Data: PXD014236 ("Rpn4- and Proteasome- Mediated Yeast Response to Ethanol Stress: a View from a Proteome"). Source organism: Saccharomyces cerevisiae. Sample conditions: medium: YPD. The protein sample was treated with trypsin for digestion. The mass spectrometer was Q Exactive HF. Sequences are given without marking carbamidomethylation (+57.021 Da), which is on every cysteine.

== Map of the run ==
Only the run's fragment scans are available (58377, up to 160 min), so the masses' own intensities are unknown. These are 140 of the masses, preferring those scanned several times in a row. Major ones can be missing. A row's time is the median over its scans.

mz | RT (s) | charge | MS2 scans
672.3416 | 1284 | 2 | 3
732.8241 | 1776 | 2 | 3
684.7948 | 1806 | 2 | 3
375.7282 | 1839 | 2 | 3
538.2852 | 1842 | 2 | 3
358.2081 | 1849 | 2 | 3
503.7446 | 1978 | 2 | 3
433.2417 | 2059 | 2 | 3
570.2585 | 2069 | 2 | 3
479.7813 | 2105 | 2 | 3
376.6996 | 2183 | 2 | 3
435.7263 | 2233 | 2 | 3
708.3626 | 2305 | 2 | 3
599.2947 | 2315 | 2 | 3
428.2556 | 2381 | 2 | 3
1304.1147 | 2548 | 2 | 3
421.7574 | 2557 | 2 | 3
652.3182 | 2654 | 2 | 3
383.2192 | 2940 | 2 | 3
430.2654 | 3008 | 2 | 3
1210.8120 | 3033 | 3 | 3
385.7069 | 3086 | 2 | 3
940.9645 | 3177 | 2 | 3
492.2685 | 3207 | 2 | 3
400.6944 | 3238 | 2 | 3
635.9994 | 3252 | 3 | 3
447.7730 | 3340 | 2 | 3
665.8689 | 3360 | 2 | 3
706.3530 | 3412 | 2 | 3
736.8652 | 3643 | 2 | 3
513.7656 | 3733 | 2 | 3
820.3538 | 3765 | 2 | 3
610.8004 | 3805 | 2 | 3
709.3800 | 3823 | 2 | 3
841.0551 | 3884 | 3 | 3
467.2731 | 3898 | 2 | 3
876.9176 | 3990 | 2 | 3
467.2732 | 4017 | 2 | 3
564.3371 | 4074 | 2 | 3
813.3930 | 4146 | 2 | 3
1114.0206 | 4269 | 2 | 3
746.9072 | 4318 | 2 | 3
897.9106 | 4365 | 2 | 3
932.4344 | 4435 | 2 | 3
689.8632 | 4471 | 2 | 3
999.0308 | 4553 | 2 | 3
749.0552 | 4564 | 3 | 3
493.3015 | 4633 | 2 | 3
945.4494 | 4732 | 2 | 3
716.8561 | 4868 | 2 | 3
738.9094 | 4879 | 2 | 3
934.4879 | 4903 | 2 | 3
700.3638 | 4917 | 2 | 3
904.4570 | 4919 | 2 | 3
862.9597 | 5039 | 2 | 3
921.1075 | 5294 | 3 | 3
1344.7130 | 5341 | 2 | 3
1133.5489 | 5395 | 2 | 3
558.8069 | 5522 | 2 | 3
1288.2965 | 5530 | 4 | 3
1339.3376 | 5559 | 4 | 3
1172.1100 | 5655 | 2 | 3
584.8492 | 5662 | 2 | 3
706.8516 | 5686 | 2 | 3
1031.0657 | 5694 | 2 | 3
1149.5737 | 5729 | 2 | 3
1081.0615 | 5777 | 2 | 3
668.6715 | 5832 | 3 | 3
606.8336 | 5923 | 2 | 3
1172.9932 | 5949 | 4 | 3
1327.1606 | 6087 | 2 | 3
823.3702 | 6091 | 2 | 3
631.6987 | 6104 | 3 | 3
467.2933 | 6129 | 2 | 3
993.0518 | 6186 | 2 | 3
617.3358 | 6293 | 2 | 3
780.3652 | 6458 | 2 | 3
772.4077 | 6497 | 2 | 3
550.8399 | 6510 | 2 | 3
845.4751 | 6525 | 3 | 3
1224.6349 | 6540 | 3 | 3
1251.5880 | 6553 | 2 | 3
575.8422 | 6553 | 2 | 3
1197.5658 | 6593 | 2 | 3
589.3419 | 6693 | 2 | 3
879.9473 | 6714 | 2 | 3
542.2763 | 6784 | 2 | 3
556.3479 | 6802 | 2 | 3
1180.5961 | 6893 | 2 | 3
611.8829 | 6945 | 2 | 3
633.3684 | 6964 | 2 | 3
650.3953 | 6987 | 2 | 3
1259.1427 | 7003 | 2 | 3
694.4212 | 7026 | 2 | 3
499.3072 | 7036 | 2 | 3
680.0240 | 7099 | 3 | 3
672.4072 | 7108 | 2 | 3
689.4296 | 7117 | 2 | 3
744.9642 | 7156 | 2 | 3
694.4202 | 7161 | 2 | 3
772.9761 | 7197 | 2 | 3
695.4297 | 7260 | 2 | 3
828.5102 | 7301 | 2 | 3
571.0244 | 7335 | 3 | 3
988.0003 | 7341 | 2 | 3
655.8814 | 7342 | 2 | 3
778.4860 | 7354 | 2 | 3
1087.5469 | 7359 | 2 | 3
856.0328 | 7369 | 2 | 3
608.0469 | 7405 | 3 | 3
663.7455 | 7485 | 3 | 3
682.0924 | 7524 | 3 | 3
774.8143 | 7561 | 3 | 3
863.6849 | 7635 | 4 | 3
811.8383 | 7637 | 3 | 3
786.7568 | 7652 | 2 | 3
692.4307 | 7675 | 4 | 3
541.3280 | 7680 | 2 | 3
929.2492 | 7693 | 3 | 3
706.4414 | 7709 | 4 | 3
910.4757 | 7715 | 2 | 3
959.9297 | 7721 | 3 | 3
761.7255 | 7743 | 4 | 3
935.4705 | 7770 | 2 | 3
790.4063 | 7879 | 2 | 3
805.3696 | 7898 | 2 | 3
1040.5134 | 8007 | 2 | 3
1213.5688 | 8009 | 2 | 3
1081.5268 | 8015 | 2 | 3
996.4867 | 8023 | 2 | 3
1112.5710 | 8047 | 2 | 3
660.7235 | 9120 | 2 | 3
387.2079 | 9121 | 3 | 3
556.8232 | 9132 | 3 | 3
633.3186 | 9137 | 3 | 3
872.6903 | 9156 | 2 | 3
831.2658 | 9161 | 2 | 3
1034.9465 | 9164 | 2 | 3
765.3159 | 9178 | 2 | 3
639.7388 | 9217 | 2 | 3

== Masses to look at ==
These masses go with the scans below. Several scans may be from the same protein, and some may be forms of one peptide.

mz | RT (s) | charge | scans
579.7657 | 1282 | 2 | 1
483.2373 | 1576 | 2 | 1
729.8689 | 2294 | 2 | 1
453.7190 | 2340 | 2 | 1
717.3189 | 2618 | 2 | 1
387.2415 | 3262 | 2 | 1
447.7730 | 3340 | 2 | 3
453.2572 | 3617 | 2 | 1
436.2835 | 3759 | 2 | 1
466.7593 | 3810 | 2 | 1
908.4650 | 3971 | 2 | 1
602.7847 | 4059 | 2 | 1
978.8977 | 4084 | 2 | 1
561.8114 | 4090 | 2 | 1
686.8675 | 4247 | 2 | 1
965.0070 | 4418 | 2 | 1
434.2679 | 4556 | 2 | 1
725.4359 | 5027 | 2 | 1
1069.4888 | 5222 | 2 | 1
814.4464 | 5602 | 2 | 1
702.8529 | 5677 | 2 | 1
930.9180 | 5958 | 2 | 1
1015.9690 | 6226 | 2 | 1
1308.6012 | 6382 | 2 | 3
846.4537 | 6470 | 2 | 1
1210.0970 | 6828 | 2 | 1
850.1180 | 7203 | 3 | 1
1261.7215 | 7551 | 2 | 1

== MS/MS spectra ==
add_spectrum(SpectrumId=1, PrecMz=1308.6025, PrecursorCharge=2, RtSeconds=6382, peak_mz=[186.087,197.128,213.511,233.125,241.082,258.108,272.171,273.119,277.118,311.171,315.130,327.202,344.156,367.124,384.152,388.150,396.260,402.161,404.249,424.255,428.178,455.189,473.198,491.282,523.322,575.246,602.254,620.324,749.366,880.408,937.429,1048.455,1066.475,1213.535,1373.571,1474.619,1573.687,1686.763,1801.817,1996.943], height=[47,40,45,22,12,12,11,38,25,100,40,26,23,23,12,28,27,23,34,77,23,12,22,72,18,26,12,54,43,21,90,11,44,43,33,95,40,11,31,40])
Identified fragments:
| m/z | ion |
|---|---|
| 404.249 | y4 |
| 491.282 | y5 +S |
| 620.324 | y6 +E |
| 749.366 | y7 +E |
| 880.408 | y8 +M |
| 937.429 | y9 +G |
| 1066.475 | y10 +E |
| 1213.535 | y11 +F |
| 1373.571 | y12 +C |
| 1474.619 | y13 +T |
| 1573.687 | y14 +V |
| 1686.763 | y15 +L |
| 1996.943 | y18 +PVN |
| 344.156 | b4 |
| 473.198 | b5 +E |
| 1048.455 | y10-H2O |
| 455.189 | b5-H2O |
| 602.254 | b6-H2O |
| 186.087 | int GQ |
| 197.128 | int PV |
| 258.108 | int QE |
| 273.119 | int SGQ |
| 277.118 | int EF |
| 311.171 | int PVN |
| 315.130 | int GQE |
| 327.202 | int VNL |
| 402.161 | int SGQE |
| 424.255 | int PVNL |
| 523.322 | int PVNLV |
Best match: ASGQEFPVNLVTCFEGMEESGSLK
Assignment confidence: high, 99%

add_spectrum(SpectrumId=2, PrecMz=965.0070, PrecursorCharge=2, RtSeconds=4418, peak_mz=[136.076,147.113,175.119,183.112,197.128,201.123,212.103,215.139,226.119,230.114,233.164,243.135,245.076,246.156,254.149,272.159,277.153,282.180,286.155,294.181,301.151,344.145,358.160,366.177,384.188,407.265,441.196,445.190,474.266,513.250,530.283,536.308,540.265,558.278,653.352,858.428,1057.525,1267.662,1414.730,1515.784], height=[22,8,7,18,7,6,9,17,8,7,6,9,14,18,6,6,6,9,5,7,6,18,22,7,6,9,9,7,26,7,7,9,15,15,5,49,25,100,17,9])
Identified fragments:
| m/z | ion |
|---|---|
| 175.119 | y1 +R |
| 246.156 | y2 +A |
| 474.266 | y4 +VE |
| 858.428 | y8 |
| 1057.525 | y10 +AQ |
| 1267.662 | y12 +PI |
| 1414.730 | y13 +F |
| 1515.784 | y14 +T |
| 201.123 | b2 +LS |
| 272.159 | b3 +A |
| 183.112 | b2-H2O |
| 254.149 | b3-H2O |
| 212.103 | int SAA-H2O |
| 226.119 | int QP |
| 230.114 | int SAA |
| 282.180 | int PIA |
| 301.151 | int SAAA |
| 344.145 | int DVE |
| 445.190 | int TDVE |
Best match: LSAAATFPIAQPATDVEAR
Assignment confidence: high, 99%

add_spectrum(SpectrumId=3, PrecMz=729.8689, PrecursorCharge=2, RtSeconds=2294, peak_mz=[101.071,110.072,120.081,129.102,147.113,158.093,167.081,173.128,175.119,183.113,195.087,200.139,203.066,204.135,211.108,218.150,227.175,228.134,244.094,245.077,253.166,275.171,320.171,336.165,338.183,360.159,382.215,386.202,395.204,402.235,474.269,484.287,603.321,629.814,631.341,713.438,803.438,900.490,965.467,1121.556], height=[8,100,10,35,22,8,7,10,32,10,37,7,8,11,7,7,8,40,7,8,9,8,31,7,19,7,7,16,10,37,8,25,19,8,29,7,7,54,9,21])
Identified fragments:
| m/z | ion |
|---|---|
| 147.113 | y1 +K |
| 218.150 | y2 +A |
| 275.171 | y3 +G |
| 474.269 | y5 +AQ |
| 965.467 | y10 |
| 1121.556 | y12 +GV |
| 629.814 | y13++ +H |
| 338.183 | b3 +SIH |
| 395.204 | b4 +G |
| 129.102 | y1-H2O |
| 200.139 | y2-H2O |
| 386.202 | y4-NH3 |
| 183.113 | b2-H2O |
| 320.171 | b3-H2O |
| 173.128 | a2 |
| 195.087 | int HG |
| 101.071 | imm Q |
| 110.072 | imm H |
| 120.081 | imm F |
Best match: SIHGVEGAFSAQGAK
Assignment confidence: high, 99%

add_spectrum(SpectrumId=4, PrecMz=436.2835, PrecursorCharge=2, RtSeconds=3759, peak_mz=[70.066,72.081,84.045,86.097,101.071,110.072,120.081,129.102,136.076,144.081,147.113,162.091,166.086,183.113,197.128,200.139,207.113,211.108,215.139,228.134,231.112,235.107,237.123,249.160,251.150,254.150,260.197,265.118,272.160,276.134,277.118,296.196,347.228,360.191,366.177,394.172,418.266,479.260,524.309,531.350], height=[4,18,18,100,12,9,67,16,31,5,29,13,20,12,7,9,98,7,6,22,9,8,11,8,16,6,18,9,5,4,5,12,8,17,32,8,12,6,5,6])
Identified fragments:
| m/z | ion |
|---|---|
| 147.113 | y1 +K |
| 260.197 | y2 +L |
| 347.228 | y3 +S |
| 418.266 | y4 +A |
| 531.350 | y5 +I |
| 228.134 | b2 +LN |
| 129.102 | y1-H2O |
| 211.108 | b2-NH3 |
| 200.139 | a2 |
| 254.150 | int IAS-H2O |
| 272.160 | int IAS |
| 86.097 | imm L/I |
Best match: LNIIASLK
Assignment confidence: high, 99%

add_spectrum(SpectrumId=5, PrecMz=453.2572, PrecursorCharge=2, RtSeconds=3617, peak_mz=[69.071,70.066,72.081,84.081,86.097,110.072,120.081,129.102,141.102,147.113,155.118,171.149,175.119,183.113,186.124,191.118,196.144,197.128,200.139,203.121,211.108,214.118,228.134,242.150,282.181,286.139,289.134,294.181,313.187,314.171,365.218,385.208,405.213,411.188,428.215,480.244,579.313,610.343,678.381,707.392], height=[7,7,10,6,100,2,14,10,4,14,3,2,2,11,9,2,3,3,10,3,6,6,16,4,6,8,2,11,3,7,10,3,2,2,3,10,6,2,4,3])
Identified fragments:
| m/z | ion |
|---|---|
| 147.113 | y1 +K |
| 294.181 | y2 +F |
| 365.218 | y3 +A |
| 480.244 | y4 +D |
| 579.313 | y5 +V |
| 678.381 | y6 +V |
| 228.134 | b2 +IN |
| 129.102 | y1-H2O |
| 211.108 | b2-NH3 |
| 200.139 | a2 |
| 186.124 | int NV-CO |
| 214.118 | int NV |
| 286.139 | int VDA |
| 313.187 | int NVV |
| 314.171 | int VVD |
| 385.208 | int VVDA |
| 428.215 | int NVVD |
| 72.081 | imm V |
| 84.081 | imm K-NH3 |
| 86.097 | imm L/I |
| 120.081 | imm F |
Best match: INVVDAFK
Assignment confidence: high, 99%

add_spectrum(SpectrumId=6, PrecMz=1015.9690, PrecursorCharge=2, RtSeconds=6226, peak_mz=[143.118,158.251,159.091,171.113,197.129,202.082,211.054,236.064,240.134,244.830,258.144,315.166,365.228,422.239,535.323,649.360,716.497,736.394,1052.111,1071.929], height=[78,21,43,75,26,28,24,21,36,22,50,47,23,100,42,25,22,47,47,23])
Identified fragments:
| m/z | ion |
|---|---|
| 422.239 | y3 +FQK |
| 535.323 | y4 +I |
| 649.360 | y5 +N |
| 736.394 | y6 +S |
| 171.113 | b2 +GL |
| 258.144 | b3 +S |
| 240.134 | b3-H2O |
| 143.118 | a2 |
| 202.082 | int SN |
| 315.166 | int ISN |
| 159.091 | imm W |
Best match: GLSTDEDWDYISNIFQK
Assignment confidence: fairly high, 90%

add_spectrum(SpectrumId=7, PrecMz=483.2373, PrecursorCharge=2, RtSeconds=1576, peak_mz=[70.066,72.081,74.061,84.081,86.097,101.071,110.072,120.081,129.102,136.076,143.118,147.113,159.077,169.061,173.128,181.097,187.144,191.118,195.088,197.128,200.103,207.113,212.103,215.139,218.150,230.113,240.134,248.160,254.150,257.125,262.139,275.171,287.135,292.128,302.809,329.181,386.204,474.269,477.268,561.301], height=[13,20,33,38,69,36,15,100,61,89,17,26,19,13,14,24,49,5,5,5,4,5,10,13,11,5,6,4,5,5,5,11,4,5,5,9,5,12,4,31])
Against scan 3, the neutral mass is about 493.26 Da lighter. The peaks in common include that scan's y1, y2, y3 and y5.
Identified fragments:
| m/z | ion |
|---|---|
| 147.113 | y1 +K |
| 218.150 | y2 +A |
| 275.171 | y3 +G |
| 474.269 | y5 +AQ |
| 561.301 | y6 +S |
| 129.102 | y1-H2O |
| 386.204 | y4-NH3 |
| 169.061 | b2-H2O |
| 159.077 | a2 |
| 230.113 | a3 |
| 257.125 | int AQG |
| 287.135 | int SAQ |
| 84.081 | imm K-NH3 |
| 101.071 | imm Q |
| 120.081 | imm F |
Best match: EGAFSAQGAK
Assignment confidence: high, 99%

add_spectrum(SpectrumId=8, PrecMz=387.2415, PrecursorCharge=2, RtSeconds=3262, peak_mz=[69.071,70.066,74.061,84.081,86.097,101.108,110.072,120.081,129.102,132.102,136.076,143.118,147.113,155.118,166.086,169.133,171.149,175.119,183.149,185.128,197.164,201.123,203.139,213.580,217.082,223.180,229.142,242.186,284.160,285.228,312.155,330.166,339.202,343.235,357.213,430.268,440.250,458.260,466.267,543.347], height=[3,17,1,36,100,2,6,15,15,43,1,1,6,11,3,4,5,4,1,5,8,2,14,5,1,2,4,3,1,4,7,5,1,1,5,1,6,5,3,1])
Identified fragments:
| m/z | ion |
|---|---|
| 132.102 | y1 +L |
| 203.139 | y2 +A |
| 242.186 | b2 +KL |
| 357.213 | b3 +D |
| 458.260 | b4 +T |
| 185.128 | y2-H2O |
| 339.202 | b3-H2O |
| 440.250 | b4-H2O |
| 101.108 | a1 |
| 430.268 | a4 |
| 217.082 | int DT |
| 312.155 | int LDT-H2O |
| 330.166 | int LDT |
| 74.061 | imm T |
| 84.081 | imm K-NH3 |
| 86.097 | imm L/I |
Best match: KLDTIAL
Assignment confidence: high, 98%

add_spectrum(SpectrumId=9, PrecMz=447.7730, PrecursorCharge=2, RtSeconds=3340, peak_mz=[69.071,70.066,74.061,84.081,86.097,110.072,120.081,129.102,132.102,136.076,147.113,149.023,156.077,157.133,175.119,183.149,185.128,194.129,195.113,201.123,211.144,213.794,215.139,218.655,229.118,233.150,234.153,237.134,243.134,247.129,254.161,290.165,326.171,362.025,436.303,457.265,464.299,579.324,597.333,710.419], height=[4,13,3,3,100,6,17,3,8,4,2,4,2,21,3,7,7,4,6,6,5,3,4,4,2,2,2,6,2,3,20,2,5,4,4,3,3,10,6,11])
Identified fragments:
| m/z | ion |
|---|---|
| 132.102 | y1 +L |
| 247.129 | y2 +D |
| 457.265 | y4 +PL |
| 710.419 | y6 +PR |
| 185.128 | b2 +IA |
| 229.118 | y2-H2O |
| 157.133 | a2 |
| 183.149 | int PL-CO |
| 211.144 | int PL |
| 254.161 | int PR |
| 326.171 | int PLD |
| 464.299 | int PRPL |
| 579.324 | int PRPLD |
| 70.066 | imm P |
| 86.097 | imm L/I |
Best match: IAPRPLDL
Assignment confidence: low, 50%
Runners-up: another sequence or form - low, 50%

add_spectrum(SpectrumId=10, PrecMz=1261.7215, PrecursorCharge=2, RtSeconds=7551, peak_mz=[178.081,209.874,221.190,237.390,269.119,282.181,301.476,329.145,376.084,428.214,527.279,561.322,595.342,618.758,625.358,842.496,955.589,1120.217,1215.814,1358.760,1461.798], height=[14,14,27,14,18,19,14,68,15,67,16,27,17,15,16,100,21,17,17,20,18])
Identified fragments:
| m/z | ion |
|---|---|
| 561.322 | y5 |
| 842.496 | y8 +PAI |
| 955.589 | y9 +L |
| 428.214 | b4 |
| 527.279 | b5 +V |
| 282.181 | int LPA |
| 329.145 | int VND |
| 625.358 | int PAITEL |
Best match: VVNDVIGIELLSDSLLPAITELAK
Assignment confidence: low, 60%
Runners-up: another sequence or form - low, 40%

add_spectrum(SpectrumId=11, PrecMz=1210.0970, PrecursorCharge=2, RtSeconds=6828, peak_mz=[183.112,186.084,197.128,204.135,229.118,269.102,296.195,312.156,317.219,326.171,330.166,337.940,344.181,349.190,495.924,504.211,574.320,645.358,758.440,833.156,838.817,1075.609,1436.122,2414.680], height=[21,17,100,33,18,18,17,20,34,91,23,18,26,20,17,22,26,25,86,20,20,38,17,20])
Identified fragments:
| m/z | ion |
|---|---|
| 204.135 | y2 +GK |
| 317.219 | y3 +L |
| 574.320 | y5 +EQ |
| 645.358 | y6 +A |
| 758.440 | y7 +L |
| 1075.609 | y10 +FAV |
| 344.181 | b3 +LTE |
| 197.128 | b2-H2O |
| 326.171 | b3-H2O |
| 229.118 | int EV |
| 312.156 | int TEV-H2O |
| 330.166 | int TEV |
Best match: LTEVAQDDEDEVFAVLAEQLGK
Assignment confidence: fairly high, 90%

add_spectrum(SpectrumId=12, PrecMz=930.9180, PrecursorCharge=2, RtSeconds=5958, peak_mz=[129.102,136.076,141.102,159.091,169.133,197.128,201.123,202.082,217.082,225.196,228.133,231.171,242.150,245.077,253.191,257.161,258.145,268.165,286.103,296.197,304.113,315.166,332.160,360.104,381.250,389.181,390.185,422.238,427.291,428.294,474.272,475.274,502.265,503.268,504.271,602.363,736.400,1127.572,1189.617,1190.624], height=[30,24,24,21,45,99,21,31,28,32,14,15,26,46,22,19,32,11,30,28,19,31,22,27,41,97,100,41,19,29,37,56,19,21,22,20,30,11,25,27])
Identified fragments:
| m/z | ion |
|---|---|
| 422.238 | y3 +FQK |
| 736.400 | y6 +SNI |
| 1127.572 | y9 +DYI |
| 304.113 | b3 +STD |
| 129.102 | y1-H2O |
| 257.161 | y2-H2O |
| 258.145 | y2-NH3 |
| 286.103 | b3-H2O |
| 136.076 | imm Y |
| 159.091 | imm W |
Best match: STDEDWDYISNIFQK
Assignment confidence: fairly high, 90%

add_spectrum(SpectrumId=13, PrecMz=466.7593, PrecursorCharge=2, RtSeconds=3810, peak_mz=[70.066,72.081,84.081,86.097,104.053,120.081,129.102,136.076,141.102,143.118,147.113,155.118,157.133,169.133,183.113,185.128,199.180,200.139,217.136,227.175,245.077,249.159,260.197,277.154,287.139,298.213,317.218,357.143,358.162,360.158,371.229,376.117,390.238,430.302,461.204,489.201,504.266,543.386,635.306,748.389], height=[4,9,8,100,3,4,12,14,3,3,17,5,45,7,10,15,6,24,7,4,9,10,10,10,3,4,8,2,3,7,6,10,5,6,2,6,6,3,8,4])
Identified fragments:
| m/z | ion |
|---|---|
| 147.113 | y1 +K |
| 260.197 | y2 +L |
| 504.266 | y4 +DE |
| 635.306 | y5 +M |
| 748.389 | y6 +L |
| 185.128 | b2 +AL |
| 298.213 | b3 +L |
| 129.102 | y1-H2O |
| 371.229 | y3-H2O |
| 157.133 | a2 |
| 199.180 | int LL-CO |
| 227.175 | int LL |
| 245.077 | int DE |
| 358.162 | int DEL |
| 360.158 | int LMD |
| 376.117 | int MDE |
| 489.201 | int LMDE |
| 84.081 | imm K-NH3 |
| 86.097 | imm L/I |
| 104.053 | imm M |
Best match: ALLMDELK
Assignment confidence: high, 98%

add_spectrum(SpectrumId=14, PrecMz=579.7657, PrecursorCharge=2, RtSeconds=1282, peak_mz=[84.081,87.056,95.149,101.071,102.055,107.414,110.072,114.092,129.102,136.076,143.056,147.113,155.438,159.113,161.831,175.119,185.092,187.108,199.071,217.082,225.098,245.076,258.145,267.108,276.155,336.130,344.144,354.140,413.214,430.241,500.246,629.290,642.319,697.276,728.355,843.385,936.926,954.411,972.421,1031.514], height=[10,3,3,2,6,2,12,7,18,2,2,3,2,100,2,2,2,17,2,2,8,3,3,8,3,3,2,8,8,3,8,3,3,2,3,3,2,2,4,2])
Identified fragments:
| m/z | ion |
|---|---|
| 147.113 | y1 +K |
| 276.155 | y2 +E |
| 413.214 | y3 +H |
| 500.246 | y4 +S |
| 629.290 | y5 +E |
| 728.355 | y6 +V |
| 843.385 | y7 +D |
| 972.421 | y8 +E |
| 187.108 | b2 +SV |
| 129.102 | y1-H2O |
| 258.145 | y2-H2O |
| 954.411 | y8-H2O |
| 159.113 | a2 |
| 199.071 | int ES-H2O |
| 217.082 | int ES |
| 225.098 | int SH |
| 245.076 | int ED |
| 267.108 | int HE |
| 336.130 | int ESH-H2O |
| 344.144 | int VED |
| 354.140 | int ESH |
| 84.081 | imm K-NH3 |
| 102.055 | imm E |
| 110.072 | imm H |
Best match: SVEDVESHEK
Assignment confidence: high, 99%

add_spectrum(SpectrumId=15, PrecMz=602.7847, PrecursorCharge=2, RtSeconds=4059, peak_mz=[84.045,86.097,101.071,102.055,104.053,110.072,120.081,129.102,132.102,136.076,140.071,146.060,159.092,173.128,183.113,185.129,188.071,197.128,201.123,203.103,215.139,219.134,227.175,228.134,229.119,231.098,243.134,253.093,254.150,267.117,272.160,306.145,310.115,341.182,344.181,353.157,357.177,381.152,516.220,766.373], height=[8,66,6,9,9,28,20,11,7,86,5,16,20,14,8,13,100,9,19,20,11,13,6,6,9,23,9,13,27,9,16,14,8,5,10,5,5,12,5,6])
Identified fragments:
| m/z | ion |
|---|---|
| 231.098 | b2 +TE |
| 344.181 | b3 +L |
| 766.373 | b7 |
| 203.103 | a2 |
| 310.115 | int HDG |
| 381.152 | int HDGA |
| 84.045 | imm E-H2O |
| 86.097 | imm L/I |
| 102.055 | imm E |
| 110.072 | imm H |
| 136.076 | imm Y |
| 159.092 | imm W |
Best match: TELIHDGAYW
Assignment confidence: very low, 30%
Runners-up: another sequence or form - medium, 70%

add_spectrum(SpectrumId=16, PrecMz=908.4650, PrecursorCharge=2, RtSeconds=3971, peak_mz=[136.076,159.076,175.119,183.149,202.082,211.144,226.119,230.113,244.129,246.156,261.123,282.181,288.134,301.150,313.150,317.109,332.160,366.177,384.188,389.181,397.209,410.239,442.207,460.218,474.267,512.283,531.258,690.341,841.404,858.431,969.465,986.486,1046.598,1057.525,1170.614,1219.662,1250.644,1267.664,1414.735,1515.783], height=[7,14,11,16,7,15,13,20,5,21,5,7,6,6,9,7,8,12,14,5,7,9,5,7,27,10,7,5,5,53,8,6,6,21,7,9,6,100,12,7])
Compared with scan 2, this peptide measures about 113.08 Da lighter. The peaks in common include that scan's y1, y2, y4, y8, y10, y12, y13 and y14. Moved by the same mass: scan 2's b3 to 159.076 (b2 here).
Identified fragments:
| m/z | ion |
|---|---|
| 175.119 | y1 +R |
| 246.156 | y2 +A |
| 474.267 | y4 +VE |
| 690.341 | y6 +TD |
| 858.431 | y8 +PA |
| 986.486 | y9 +Q |
| 1057.525 | y10 +A |
| 1170.614 | y11 +I |
| 1267.664 | y12 +P |
| 1414.735 | y13 +F |
| 1515.783 | y14 +T |
| 159.076 | b2 +SA |
| 230.113 | b3 +A |
| 301.150 | b4 +A |
| 841.404 | y8-NH3 |
| 969.465 | y9-NH3 |
| 1250.644 | y12-NH3 |
| 384.188 | b5-H2O |
| 531.258 | b6-H2O |
| 183.149 | int PI-CO |
| 211.144 | int PI |
| 226.119 | int QP |
| 244.129 | int AAT |
| 282.181 | int PIA |
| 410.239 | int PIAQ |
Best match: SAAATFPIAQPATDVEAR
Assignment confidence: high, 99%

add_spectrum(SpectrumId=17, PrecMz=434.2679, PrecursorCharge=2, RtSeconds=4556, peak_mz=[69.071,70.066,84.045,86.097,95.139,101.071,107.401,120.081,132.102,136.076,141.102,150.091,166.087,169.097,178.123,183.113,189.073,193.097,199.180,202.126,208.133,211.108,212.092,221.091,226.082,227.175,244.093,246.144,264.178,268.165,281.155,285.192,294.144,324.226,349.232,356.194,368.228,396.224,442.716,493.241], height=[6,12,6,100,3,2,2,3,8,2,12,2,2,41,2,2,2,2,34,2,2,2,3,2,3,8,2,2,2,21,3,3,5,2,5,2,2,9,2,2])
Identified fragments: none made
Best match: not identified

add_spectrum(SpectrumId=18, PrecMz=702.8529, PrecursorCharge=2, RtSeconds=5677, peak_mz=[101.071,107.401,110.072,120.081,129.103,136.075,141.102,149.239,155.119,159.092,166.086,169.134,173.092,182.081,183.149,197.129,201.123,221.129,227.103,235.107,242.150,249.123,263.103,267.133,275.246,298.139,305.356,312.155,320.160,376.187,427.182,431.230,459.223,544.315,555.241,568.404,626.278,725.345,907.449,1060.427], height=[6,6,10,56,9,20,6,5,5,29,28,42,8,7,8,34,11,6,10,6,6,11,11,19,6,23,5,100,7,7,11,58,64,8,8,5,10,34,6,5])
Identified fragments:
| m/z | ion |
|---|---|
| 166.086 | y1 +F |
| 267.133 | y2 +T |
| 298.139 | b3 +APE |
| 626.278 | b6 +AEQ |
| 725.345 | b7 +V |
| 249.123 | y2-H2O |
| 320.160 | y3-H2O |
| 907.449 | b9-H2O |
| 141.102 | a2 |
| 427.182 | int PEAE |
| 555.241 | int PEAEQ |
| 101.071 | imm Q |
| 120.081 | imm F |
Best match: APEAEQVLSAAATF
Assignment confidence: fairly high, 90%

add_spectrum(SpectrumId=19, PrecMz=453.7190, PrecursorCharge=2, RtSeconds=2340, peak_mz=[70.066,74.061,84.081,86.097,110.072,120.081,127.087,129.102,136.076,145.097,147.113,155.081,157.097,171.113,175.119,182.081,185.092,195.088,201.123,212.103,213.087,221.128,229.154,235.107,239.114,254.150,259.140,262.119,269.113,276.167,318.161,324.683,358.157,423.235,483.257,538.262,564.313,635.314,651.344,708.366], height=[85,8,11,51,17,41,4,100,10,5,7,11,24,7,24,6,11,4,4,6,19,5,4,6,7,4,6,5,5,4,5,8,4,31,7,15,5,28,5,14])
Identified fragments:
| m/z | ion |
|---|---|
| 175.119 | y1 +R |
| 276.167 | y2 +T |
| 423.235 | y3 +F |
| 538.262 | y4 +D |
| 635.314 | y5 +P |
| 318.161 | y5++ |
| 157.097 | b2 +GV |
| 259.140 | y2-NH3 |
| 129.102 | a2 |
| 185.092 | int DP-CO |
| 213.087 | int DP |
| 70.066 | imm P |
| 74.061 | imm T |
| 120.081 | imm F |
Best match: GVDPDFTR
Assignment confidence: high, 99%

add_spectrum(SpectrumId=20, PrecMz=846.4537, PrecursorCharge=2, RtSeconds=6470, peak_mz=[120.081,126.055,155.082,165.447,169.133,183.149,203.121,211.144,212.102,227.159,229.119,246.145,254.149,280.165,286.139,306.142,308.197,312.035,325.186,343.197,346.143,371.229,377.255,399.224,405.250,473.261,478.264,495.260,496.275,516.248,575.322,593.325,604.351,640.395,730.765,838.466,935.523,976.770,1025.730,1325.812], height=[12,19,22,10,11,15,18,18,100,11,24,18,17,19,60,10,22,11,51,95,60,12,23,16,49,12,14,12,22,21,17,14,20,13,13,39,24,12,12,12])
Identified fragments:
| m/z | ion |
|---|---|
| 246.145 | y2 +NL |
| 343.197 | y3 +P |
| 838.466 | y8 |
| 935.523 | y9 +P |
| 346.143 | b3 +MVD |
| 516.248 | b5 +LG |
| 229.119 | y2-NH3 |
| 325.186 | y3-H2O |
| 203.121 | a2 |
| 286.139 | int DLG |
| 308.197 | int PPI |
| 399.224 | int DLGI |
| 405.250 | int PPPI |
| 496.275 | int PPIST |
| 593.325 | int PPPIST |
Best match: MVDLGIQPPPISTPNL
Assignment confidence: fairly high, 90%

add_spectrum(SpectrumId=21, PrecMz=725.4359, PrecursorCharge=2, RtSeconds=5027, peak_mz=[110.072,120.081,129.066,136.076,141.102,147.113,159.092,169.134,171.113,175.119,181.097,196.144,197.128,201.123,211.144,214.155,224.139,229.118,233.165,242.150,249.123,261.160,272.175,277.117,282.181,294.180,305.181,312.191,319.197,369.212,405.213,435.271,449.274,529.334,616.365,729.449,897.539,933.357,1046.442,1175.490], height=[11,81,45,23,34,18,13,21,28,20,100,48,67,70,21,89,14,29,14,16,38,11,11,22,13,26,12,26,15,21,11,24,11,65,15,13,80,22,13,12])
Identified fragments:
| m/z | ion |
|---|---|
| 147.113 | y1 +K |
| 319.197 | y3 +TA |
| 529.334 | y5 +PL |
| 616.365 | y6 +S |
| 729.449 | y7 +L |
| 897.539 | y9 +PA |
| 449.274 | y9++ |
| 242.150 | b2 +QI |
| 201.123 | y2-NH3 |
| 224.139 | b2-H2O |
| 214.155 | a2 |
| 282.181 | int IPA |
| 294.180 | int IPT-H2O |
| 312.191 | int IPT |
| 369.212 | int PALS |
Best match: QIPTIPALSPLTAK
Assignment confidence: high, 99%

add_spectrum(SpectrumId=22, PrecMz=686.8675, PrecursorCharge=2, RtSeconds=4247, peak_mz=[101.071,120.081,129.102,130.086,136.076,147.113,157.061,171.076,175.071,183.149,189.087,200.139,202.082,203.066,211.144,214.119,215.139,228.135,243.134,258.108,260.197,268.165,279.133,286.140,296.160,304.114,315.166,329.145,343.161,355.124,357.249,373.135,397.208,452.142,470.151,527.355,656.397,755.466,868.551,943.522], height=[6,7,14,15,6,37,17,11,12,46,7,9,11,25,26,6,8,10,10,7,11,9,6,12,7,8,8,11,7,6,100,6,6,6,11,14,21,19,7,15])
Identified fragments:
| m/z | ion |
|---|---|
| 147.113 | y1 +K |
| 260.197 | y2 +I |
| 357.249 | y3 +P |
| 527.355 | y5 +GL |
| 656.397 | y6 +E |
| 755.466 | y7 +V |
| 868.551 | y8 +L |
| 203.066 | b2 +SD |
| 304.114 | b3 +T |
| 129.102 | y1-H2O |
| 130.086 | y1-NH3 |
| 373.135 | b4-H2O |
| 175.071 | a2 |
| 171.076 | int TS-H2O |
| 183.149 | int LP-CO |
| 189.087 | int TS |
| 200.139 | int NL-CO |
| 202.082 | int SN |
| 211.144 | int LP |
| 228.135 | int NL |
| 268.165 | int GLP |
| 286.140 | int VEG |
| 315.166 | int SNL |
| 397.208 | int EGLP |
Best match: SDTSNLVEGLPIK
Assignment confidence: high, 99%

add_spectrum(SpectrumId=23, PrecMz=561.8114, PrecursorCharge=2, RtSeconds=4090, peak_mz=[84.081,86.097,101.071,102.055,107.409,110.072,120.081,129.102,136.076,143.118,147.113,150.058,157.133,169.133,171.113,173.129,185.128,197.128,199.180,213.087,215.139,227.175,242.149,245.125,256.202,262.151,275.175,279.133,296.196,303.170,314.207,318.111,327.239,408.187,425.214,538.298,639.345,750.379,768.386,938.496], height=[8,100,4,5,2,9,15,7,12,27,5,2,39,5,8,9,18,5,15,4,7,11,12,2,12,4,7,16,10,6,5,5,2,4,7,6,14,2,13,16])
Identified fragments:
| m/z | ion |
|---|---|
| 262.151 | y2 +SR |
| 425.214 | y3 +Y |
| 538.298 | y4 +L |
| 639.345 | y5 +T |
| 768.386 | y6 +E |
| 938.496 | y8 +GL |
| 185.128 | b2 +AL |
| 242.149 | b3 +G |
| 245.125 | y2-NH3 |
| 408.187 | y3-NH3 |
| 750.379 | y6-H2O |
| 157.133 | a2 |
| 143.118 | int LG-CO |
| 171.113 | int LG |
| 197.128 | int TL-H2O |
| 215.139 | int TL |
| 86.097 | imm L/I |
| 102.055 | imm E |
| 136.076 | imm Y |
Best match: ALGLETLYSR
Assignment confidence: high, 99%

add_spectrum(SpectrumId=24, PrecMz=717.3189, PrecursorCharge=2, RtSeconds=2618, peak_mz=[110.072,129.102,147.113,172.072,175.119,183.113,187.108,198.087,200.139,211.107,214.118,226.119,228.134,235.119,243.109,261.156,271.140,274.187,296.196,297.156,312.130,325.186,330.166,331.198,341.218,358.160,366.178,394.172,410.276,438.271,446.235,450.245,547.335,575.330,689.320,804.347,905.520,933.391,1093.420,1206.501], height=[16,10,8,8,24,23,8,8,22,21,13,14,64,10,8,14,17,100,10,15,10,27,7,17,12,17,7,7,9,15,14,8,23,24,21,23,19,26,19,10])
Identified fragments:
| m/z | ion |
|---|---|
| 175.119 | y1 +R |
| 274.187 | y2 +V |
| 446.235 | y4 +GD |
| 689.320 | y6 +NE |
| 804.347 | y7 +D |
| 933.391 | y8 +E |
| 1093.420 | y9 +C |
| 1206.501 | y10 +L |
| 228.134 | b2 +LN |
| 341.218 | b3 +L |
| 211.107 | b2-NH3 |
| 200.139 | a2 |
Best match: LNLCEDNEGDVR
Assignment confidence: high, 99%

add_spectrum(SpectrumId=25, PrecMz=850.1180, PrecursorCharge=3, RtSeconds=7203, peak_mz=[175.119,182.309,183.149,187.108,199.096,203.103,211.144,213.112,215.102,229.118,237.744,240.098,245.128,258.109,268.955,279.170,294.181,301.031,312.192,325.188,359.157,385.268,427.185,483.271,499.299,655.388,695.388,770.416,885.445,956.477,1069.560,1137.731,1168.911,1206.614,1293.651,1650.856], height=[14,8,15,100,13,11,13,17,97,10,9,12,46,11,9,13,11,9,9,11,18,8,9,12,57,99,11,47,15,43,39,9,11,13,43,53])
Identified fragments:
| m/z | ion |
|---|---|
| 175.119 | y1 +R |
| 499.299 | y4 +PNI |
| 655.388 | y6 +GV |
| 770.416 | y7 +D |
| 885.445 | y8 +D |
| 956.477 | y9 +A |
| 1069.560 | y10 +L |
| 1206.614 | y11 +H |
| 1293.651 | y12 +S |
| 1650.856 | y15 +PFI |
| 215.102 | b2 +DV |
| 187.108 | a2 |
| 183.149 | int LP-CO |
| 211.144 | int LP |
| 240.098 | int EQ-H2O |
| 245.128 | int PF |
| 258.109 | int EQ |
| 325.188 | int PNI |
| 359.157 | int TEQ |
| 695.388 | int PFISHL |
Best match: DVVTEQLLPFISHLADDGVPNIR
Assignment confidence: high, 99%

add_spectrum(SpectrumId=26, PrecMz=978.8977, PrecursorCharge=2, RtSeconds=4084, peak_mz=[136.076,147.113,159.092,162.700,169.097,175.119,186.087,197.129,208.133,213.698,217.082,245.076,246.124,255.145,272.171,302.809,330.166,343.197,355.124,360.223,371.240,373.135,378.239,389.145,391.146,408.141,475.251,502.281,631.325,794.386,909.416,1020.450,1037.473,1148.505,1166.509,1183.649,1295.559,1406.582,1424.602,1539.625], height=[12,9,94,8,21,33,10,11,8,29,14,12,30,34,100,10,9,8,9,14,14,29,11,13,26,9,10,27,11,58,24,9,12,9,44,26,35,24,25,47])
Identified fragments:
| m/z | ion |
|---|---|
| 175.119 | y1 +R |
| 272.171 | y2 +P |
| 371.240 | y3 +V |
| 502.281 | y4 +M |
| 631.325 | y5 +E |
| 794.386 | y6 +Y |
| 909.416 | y7 +D |
| 1037.473 | y8 +Q |
| 1166.509 | y9 +E |
| 1295.559 | y10 +E |
| 1424.602 | y11 +E |
| 1539.625 | y12 +D |
| 255.145 | y2-NH3 |
| 1020.450 | y8-NH3 |
| 1148.505 | y9-H2O |
| 1406.582 | y11-H2O |
| 197.129 | int VP |
| 217.082 | int DE-CO |
| 245.076 | int DE |
| 355.124 | int EQD-H2O |
| 373.135 | int EQD |
| 389.145 | int SWD |
| 408.141 | int DYE |
| 136.076 | imm Y |
| 159.092 | imm W |
Best match: GSSWDEEEQDYEMVPR
Assignment confidence: high, 99%

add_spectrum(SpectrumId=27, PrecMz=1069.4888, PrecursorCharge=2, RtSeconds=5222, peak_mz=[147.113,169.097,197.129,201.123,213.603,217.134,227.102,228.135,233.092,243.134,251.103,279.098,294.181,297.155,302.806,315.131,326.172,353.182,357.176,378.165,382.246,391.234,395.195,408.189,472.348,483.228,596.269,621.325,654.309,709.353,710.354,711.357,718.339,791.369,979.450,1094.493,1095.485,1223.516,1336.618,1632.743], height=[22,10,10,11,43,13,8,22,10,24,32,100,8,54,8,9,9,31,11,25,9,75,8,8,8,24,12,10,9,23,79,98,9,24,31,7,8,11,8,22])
Identified fragments:
| m/z | ion |
|---|---|
| 147.113 | y1 +K |
| 294.181 | y2 +F |
| 391.234 | y3 +P |
| 621.325 | y5 +TE |
| 979.450 | y8 +GWD |
| 1223.516 | y10 +ED |
| 1632.743 | y14 |
| 279.098 | b2 +YD |
| 378.165 | b3 +V |
| 718.339 | y6-H2O |
| 251.103 | a2 |
| 297.155 | int QPA |
| 654.309 | int PAQLED |
Best match: YDVQPAQLEDGWDTEPFK
Assignment confidence: high, 99%

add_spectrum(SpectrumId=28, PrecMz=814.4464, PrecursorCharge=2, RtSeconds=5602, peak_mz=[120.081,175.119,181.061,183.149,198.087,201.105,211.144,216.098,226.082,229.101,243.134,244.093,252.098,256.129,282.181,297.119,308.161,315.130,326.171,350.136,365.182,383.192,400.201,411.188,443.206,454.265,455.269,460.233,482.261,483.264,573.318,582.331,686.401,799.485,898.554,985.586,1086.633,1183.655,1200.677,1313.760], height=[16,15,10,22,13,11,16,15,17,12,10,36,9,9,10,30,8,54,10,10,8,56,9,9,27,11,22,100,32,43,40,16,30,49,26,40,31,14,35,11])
Identified fragments:
| m/z | ion |
|---|---|
| 175.119 | y1 +R |
| 460.233 | y4 +PMG |
| 573.318 | y5 +L |
| 686.401 | y6 +L |
| 799.485 | y7 +L |
| 898.554 | y8 +V |
| 985.586 | y9 +S |
| 1086.633 | y10 +T |
| 1200.677 | y11 +N |
| 1313.760 | y12 +L |
| 244.093 | b2 +QD |
| 315.130 | b3 +A |
| 443.206 | y4-NH3 |
| 1183.655 | y11-NH3 |
| 226.082 | b2-H2O |
| 297.119 | b3-H2O |
| 411.188 | b4-NH3 |
| 216.098 | a2 |
| 183.149 | int LP-CO |
| 201.105 | int PM-CO |
| 211.144 | int LP |
| 229.101 | int PM |
| 455.269 | int LLPM |
Best match: QDALNTSVLLLPMGR
Assignment confidence: high, 99%

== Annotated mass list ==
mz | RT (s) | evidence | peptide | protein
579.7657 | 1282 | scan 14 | SVEDVESHEK | PRX1
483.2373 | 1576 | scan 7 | EGAFSAQGAK | DUG1
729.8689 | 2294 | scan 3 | SIHGVEGAFSAQGAK | DUG1
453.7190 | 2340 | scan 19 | GVDPDFTR | DUG1
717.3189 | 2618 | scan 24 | LNLCEDNEGDVR | TPD3
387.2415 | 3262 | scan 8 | KLDTIAL | TPD3
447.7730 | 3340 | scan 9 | IAPRPLDL (only a guess) | RPL13A (or a close relative), if the peptide is right
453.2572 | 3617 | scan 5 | INVVDAFK | DUG1
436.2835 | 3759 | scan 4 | LNIIASLK | TPD3
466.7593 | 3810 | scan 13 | ALLMDELK | TPD3
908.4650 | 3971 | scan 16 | SAAATFPIAQPATDVEAR | RPL13A (or a close relative)
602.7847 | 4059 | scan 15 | TELIHDGAYW (only a guess) | DUG1, if the peptide is right
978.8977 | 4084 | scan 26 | GSSWDEEEQDYEMVPR | NOC3
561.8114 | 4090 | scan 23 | ALGLETLYSR | TOM40
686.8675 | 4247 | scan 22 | SDTSNLVEGLPIK | NOC3
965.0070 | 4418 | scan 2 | LSAAATFPIAQPATDVEAR | RPL13A (or a close relative)
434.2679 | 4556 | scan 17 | unknown | -
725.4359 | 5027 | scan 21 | QIPTIPALSPLTAK | TOM40
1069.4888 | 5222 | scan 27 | YDVQPAQLEDGWDTEPFK | DUG1
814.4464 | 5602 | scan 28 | QDALNTSVLLLPMGR | DUG1
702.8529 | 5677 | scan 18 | APEAEQVLSAAATF | RPL13A (or a close relative)
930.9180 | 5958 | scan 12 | STDEDWDYISNIFQK | TPD3
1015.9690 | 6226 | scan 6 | GLSTDEDWDYISNIFQK | TPD3
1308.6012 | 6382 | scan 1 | ASGQEFPVNLVTCFEGMEESGSLK | DUG1
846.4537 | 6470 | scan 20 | MVDLGIQPPPISTPNL | DUG1
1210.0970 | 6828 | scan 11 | LTEVAQDDEDEVFAVLAEQLGK | TPD3
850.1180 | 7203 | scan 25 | DVVTEQLLPFISHLADDGVPNIR | TPD3
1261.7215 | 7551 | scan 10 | VVNDVIGIELLSDSLLPAITELAK (uncertain) | TPD3, if the peptide is right

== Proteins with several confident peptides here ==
- Scans 1, 3, 5, 7, 19, 20, 27 and 28: 8 peptides of Cys-Gly metallodipeptidase DUG1 (DUG1, P43616). These scans cover residues 63-78, 103-120, 146-177, 320-334, 411-418 and 430-444 of its 481 residues. Scan 15 may belong here too.
- Scans 2, 16 and 18: 3 peptides of Large ribosomal subunit protein eL13A (RPL13A, Q12690). These scans cover residues 132-157 of its 199 residues. Each could also come from a close relative. Scan 9 may belong here too.
- Scans 4, 6, 8, 11, 12, 13, 24 and 25: 8 peptides of Protein phosphatase PP2A regulatory subunit A (TPD3, P31383). These scans cover residues 40-47, 60-66, 81-102, 229-245, 326-337, 417-424 and 552-574 of its 635 residues. Scan 10 may belong here too.
- Scans 21 and 23: 2 peptides of Mitochondrial import receptor subunit TOM40 (TOM40, P23644). These scans cover residues 12-25 and 210-219 of its 387 residues.
- Scans 22 and 26: 2 peptides of Nucleolar complex-associated protein 3 (NOC3, Q07896). These scans cover residues 48-63 and 67-79 of its 663 residues.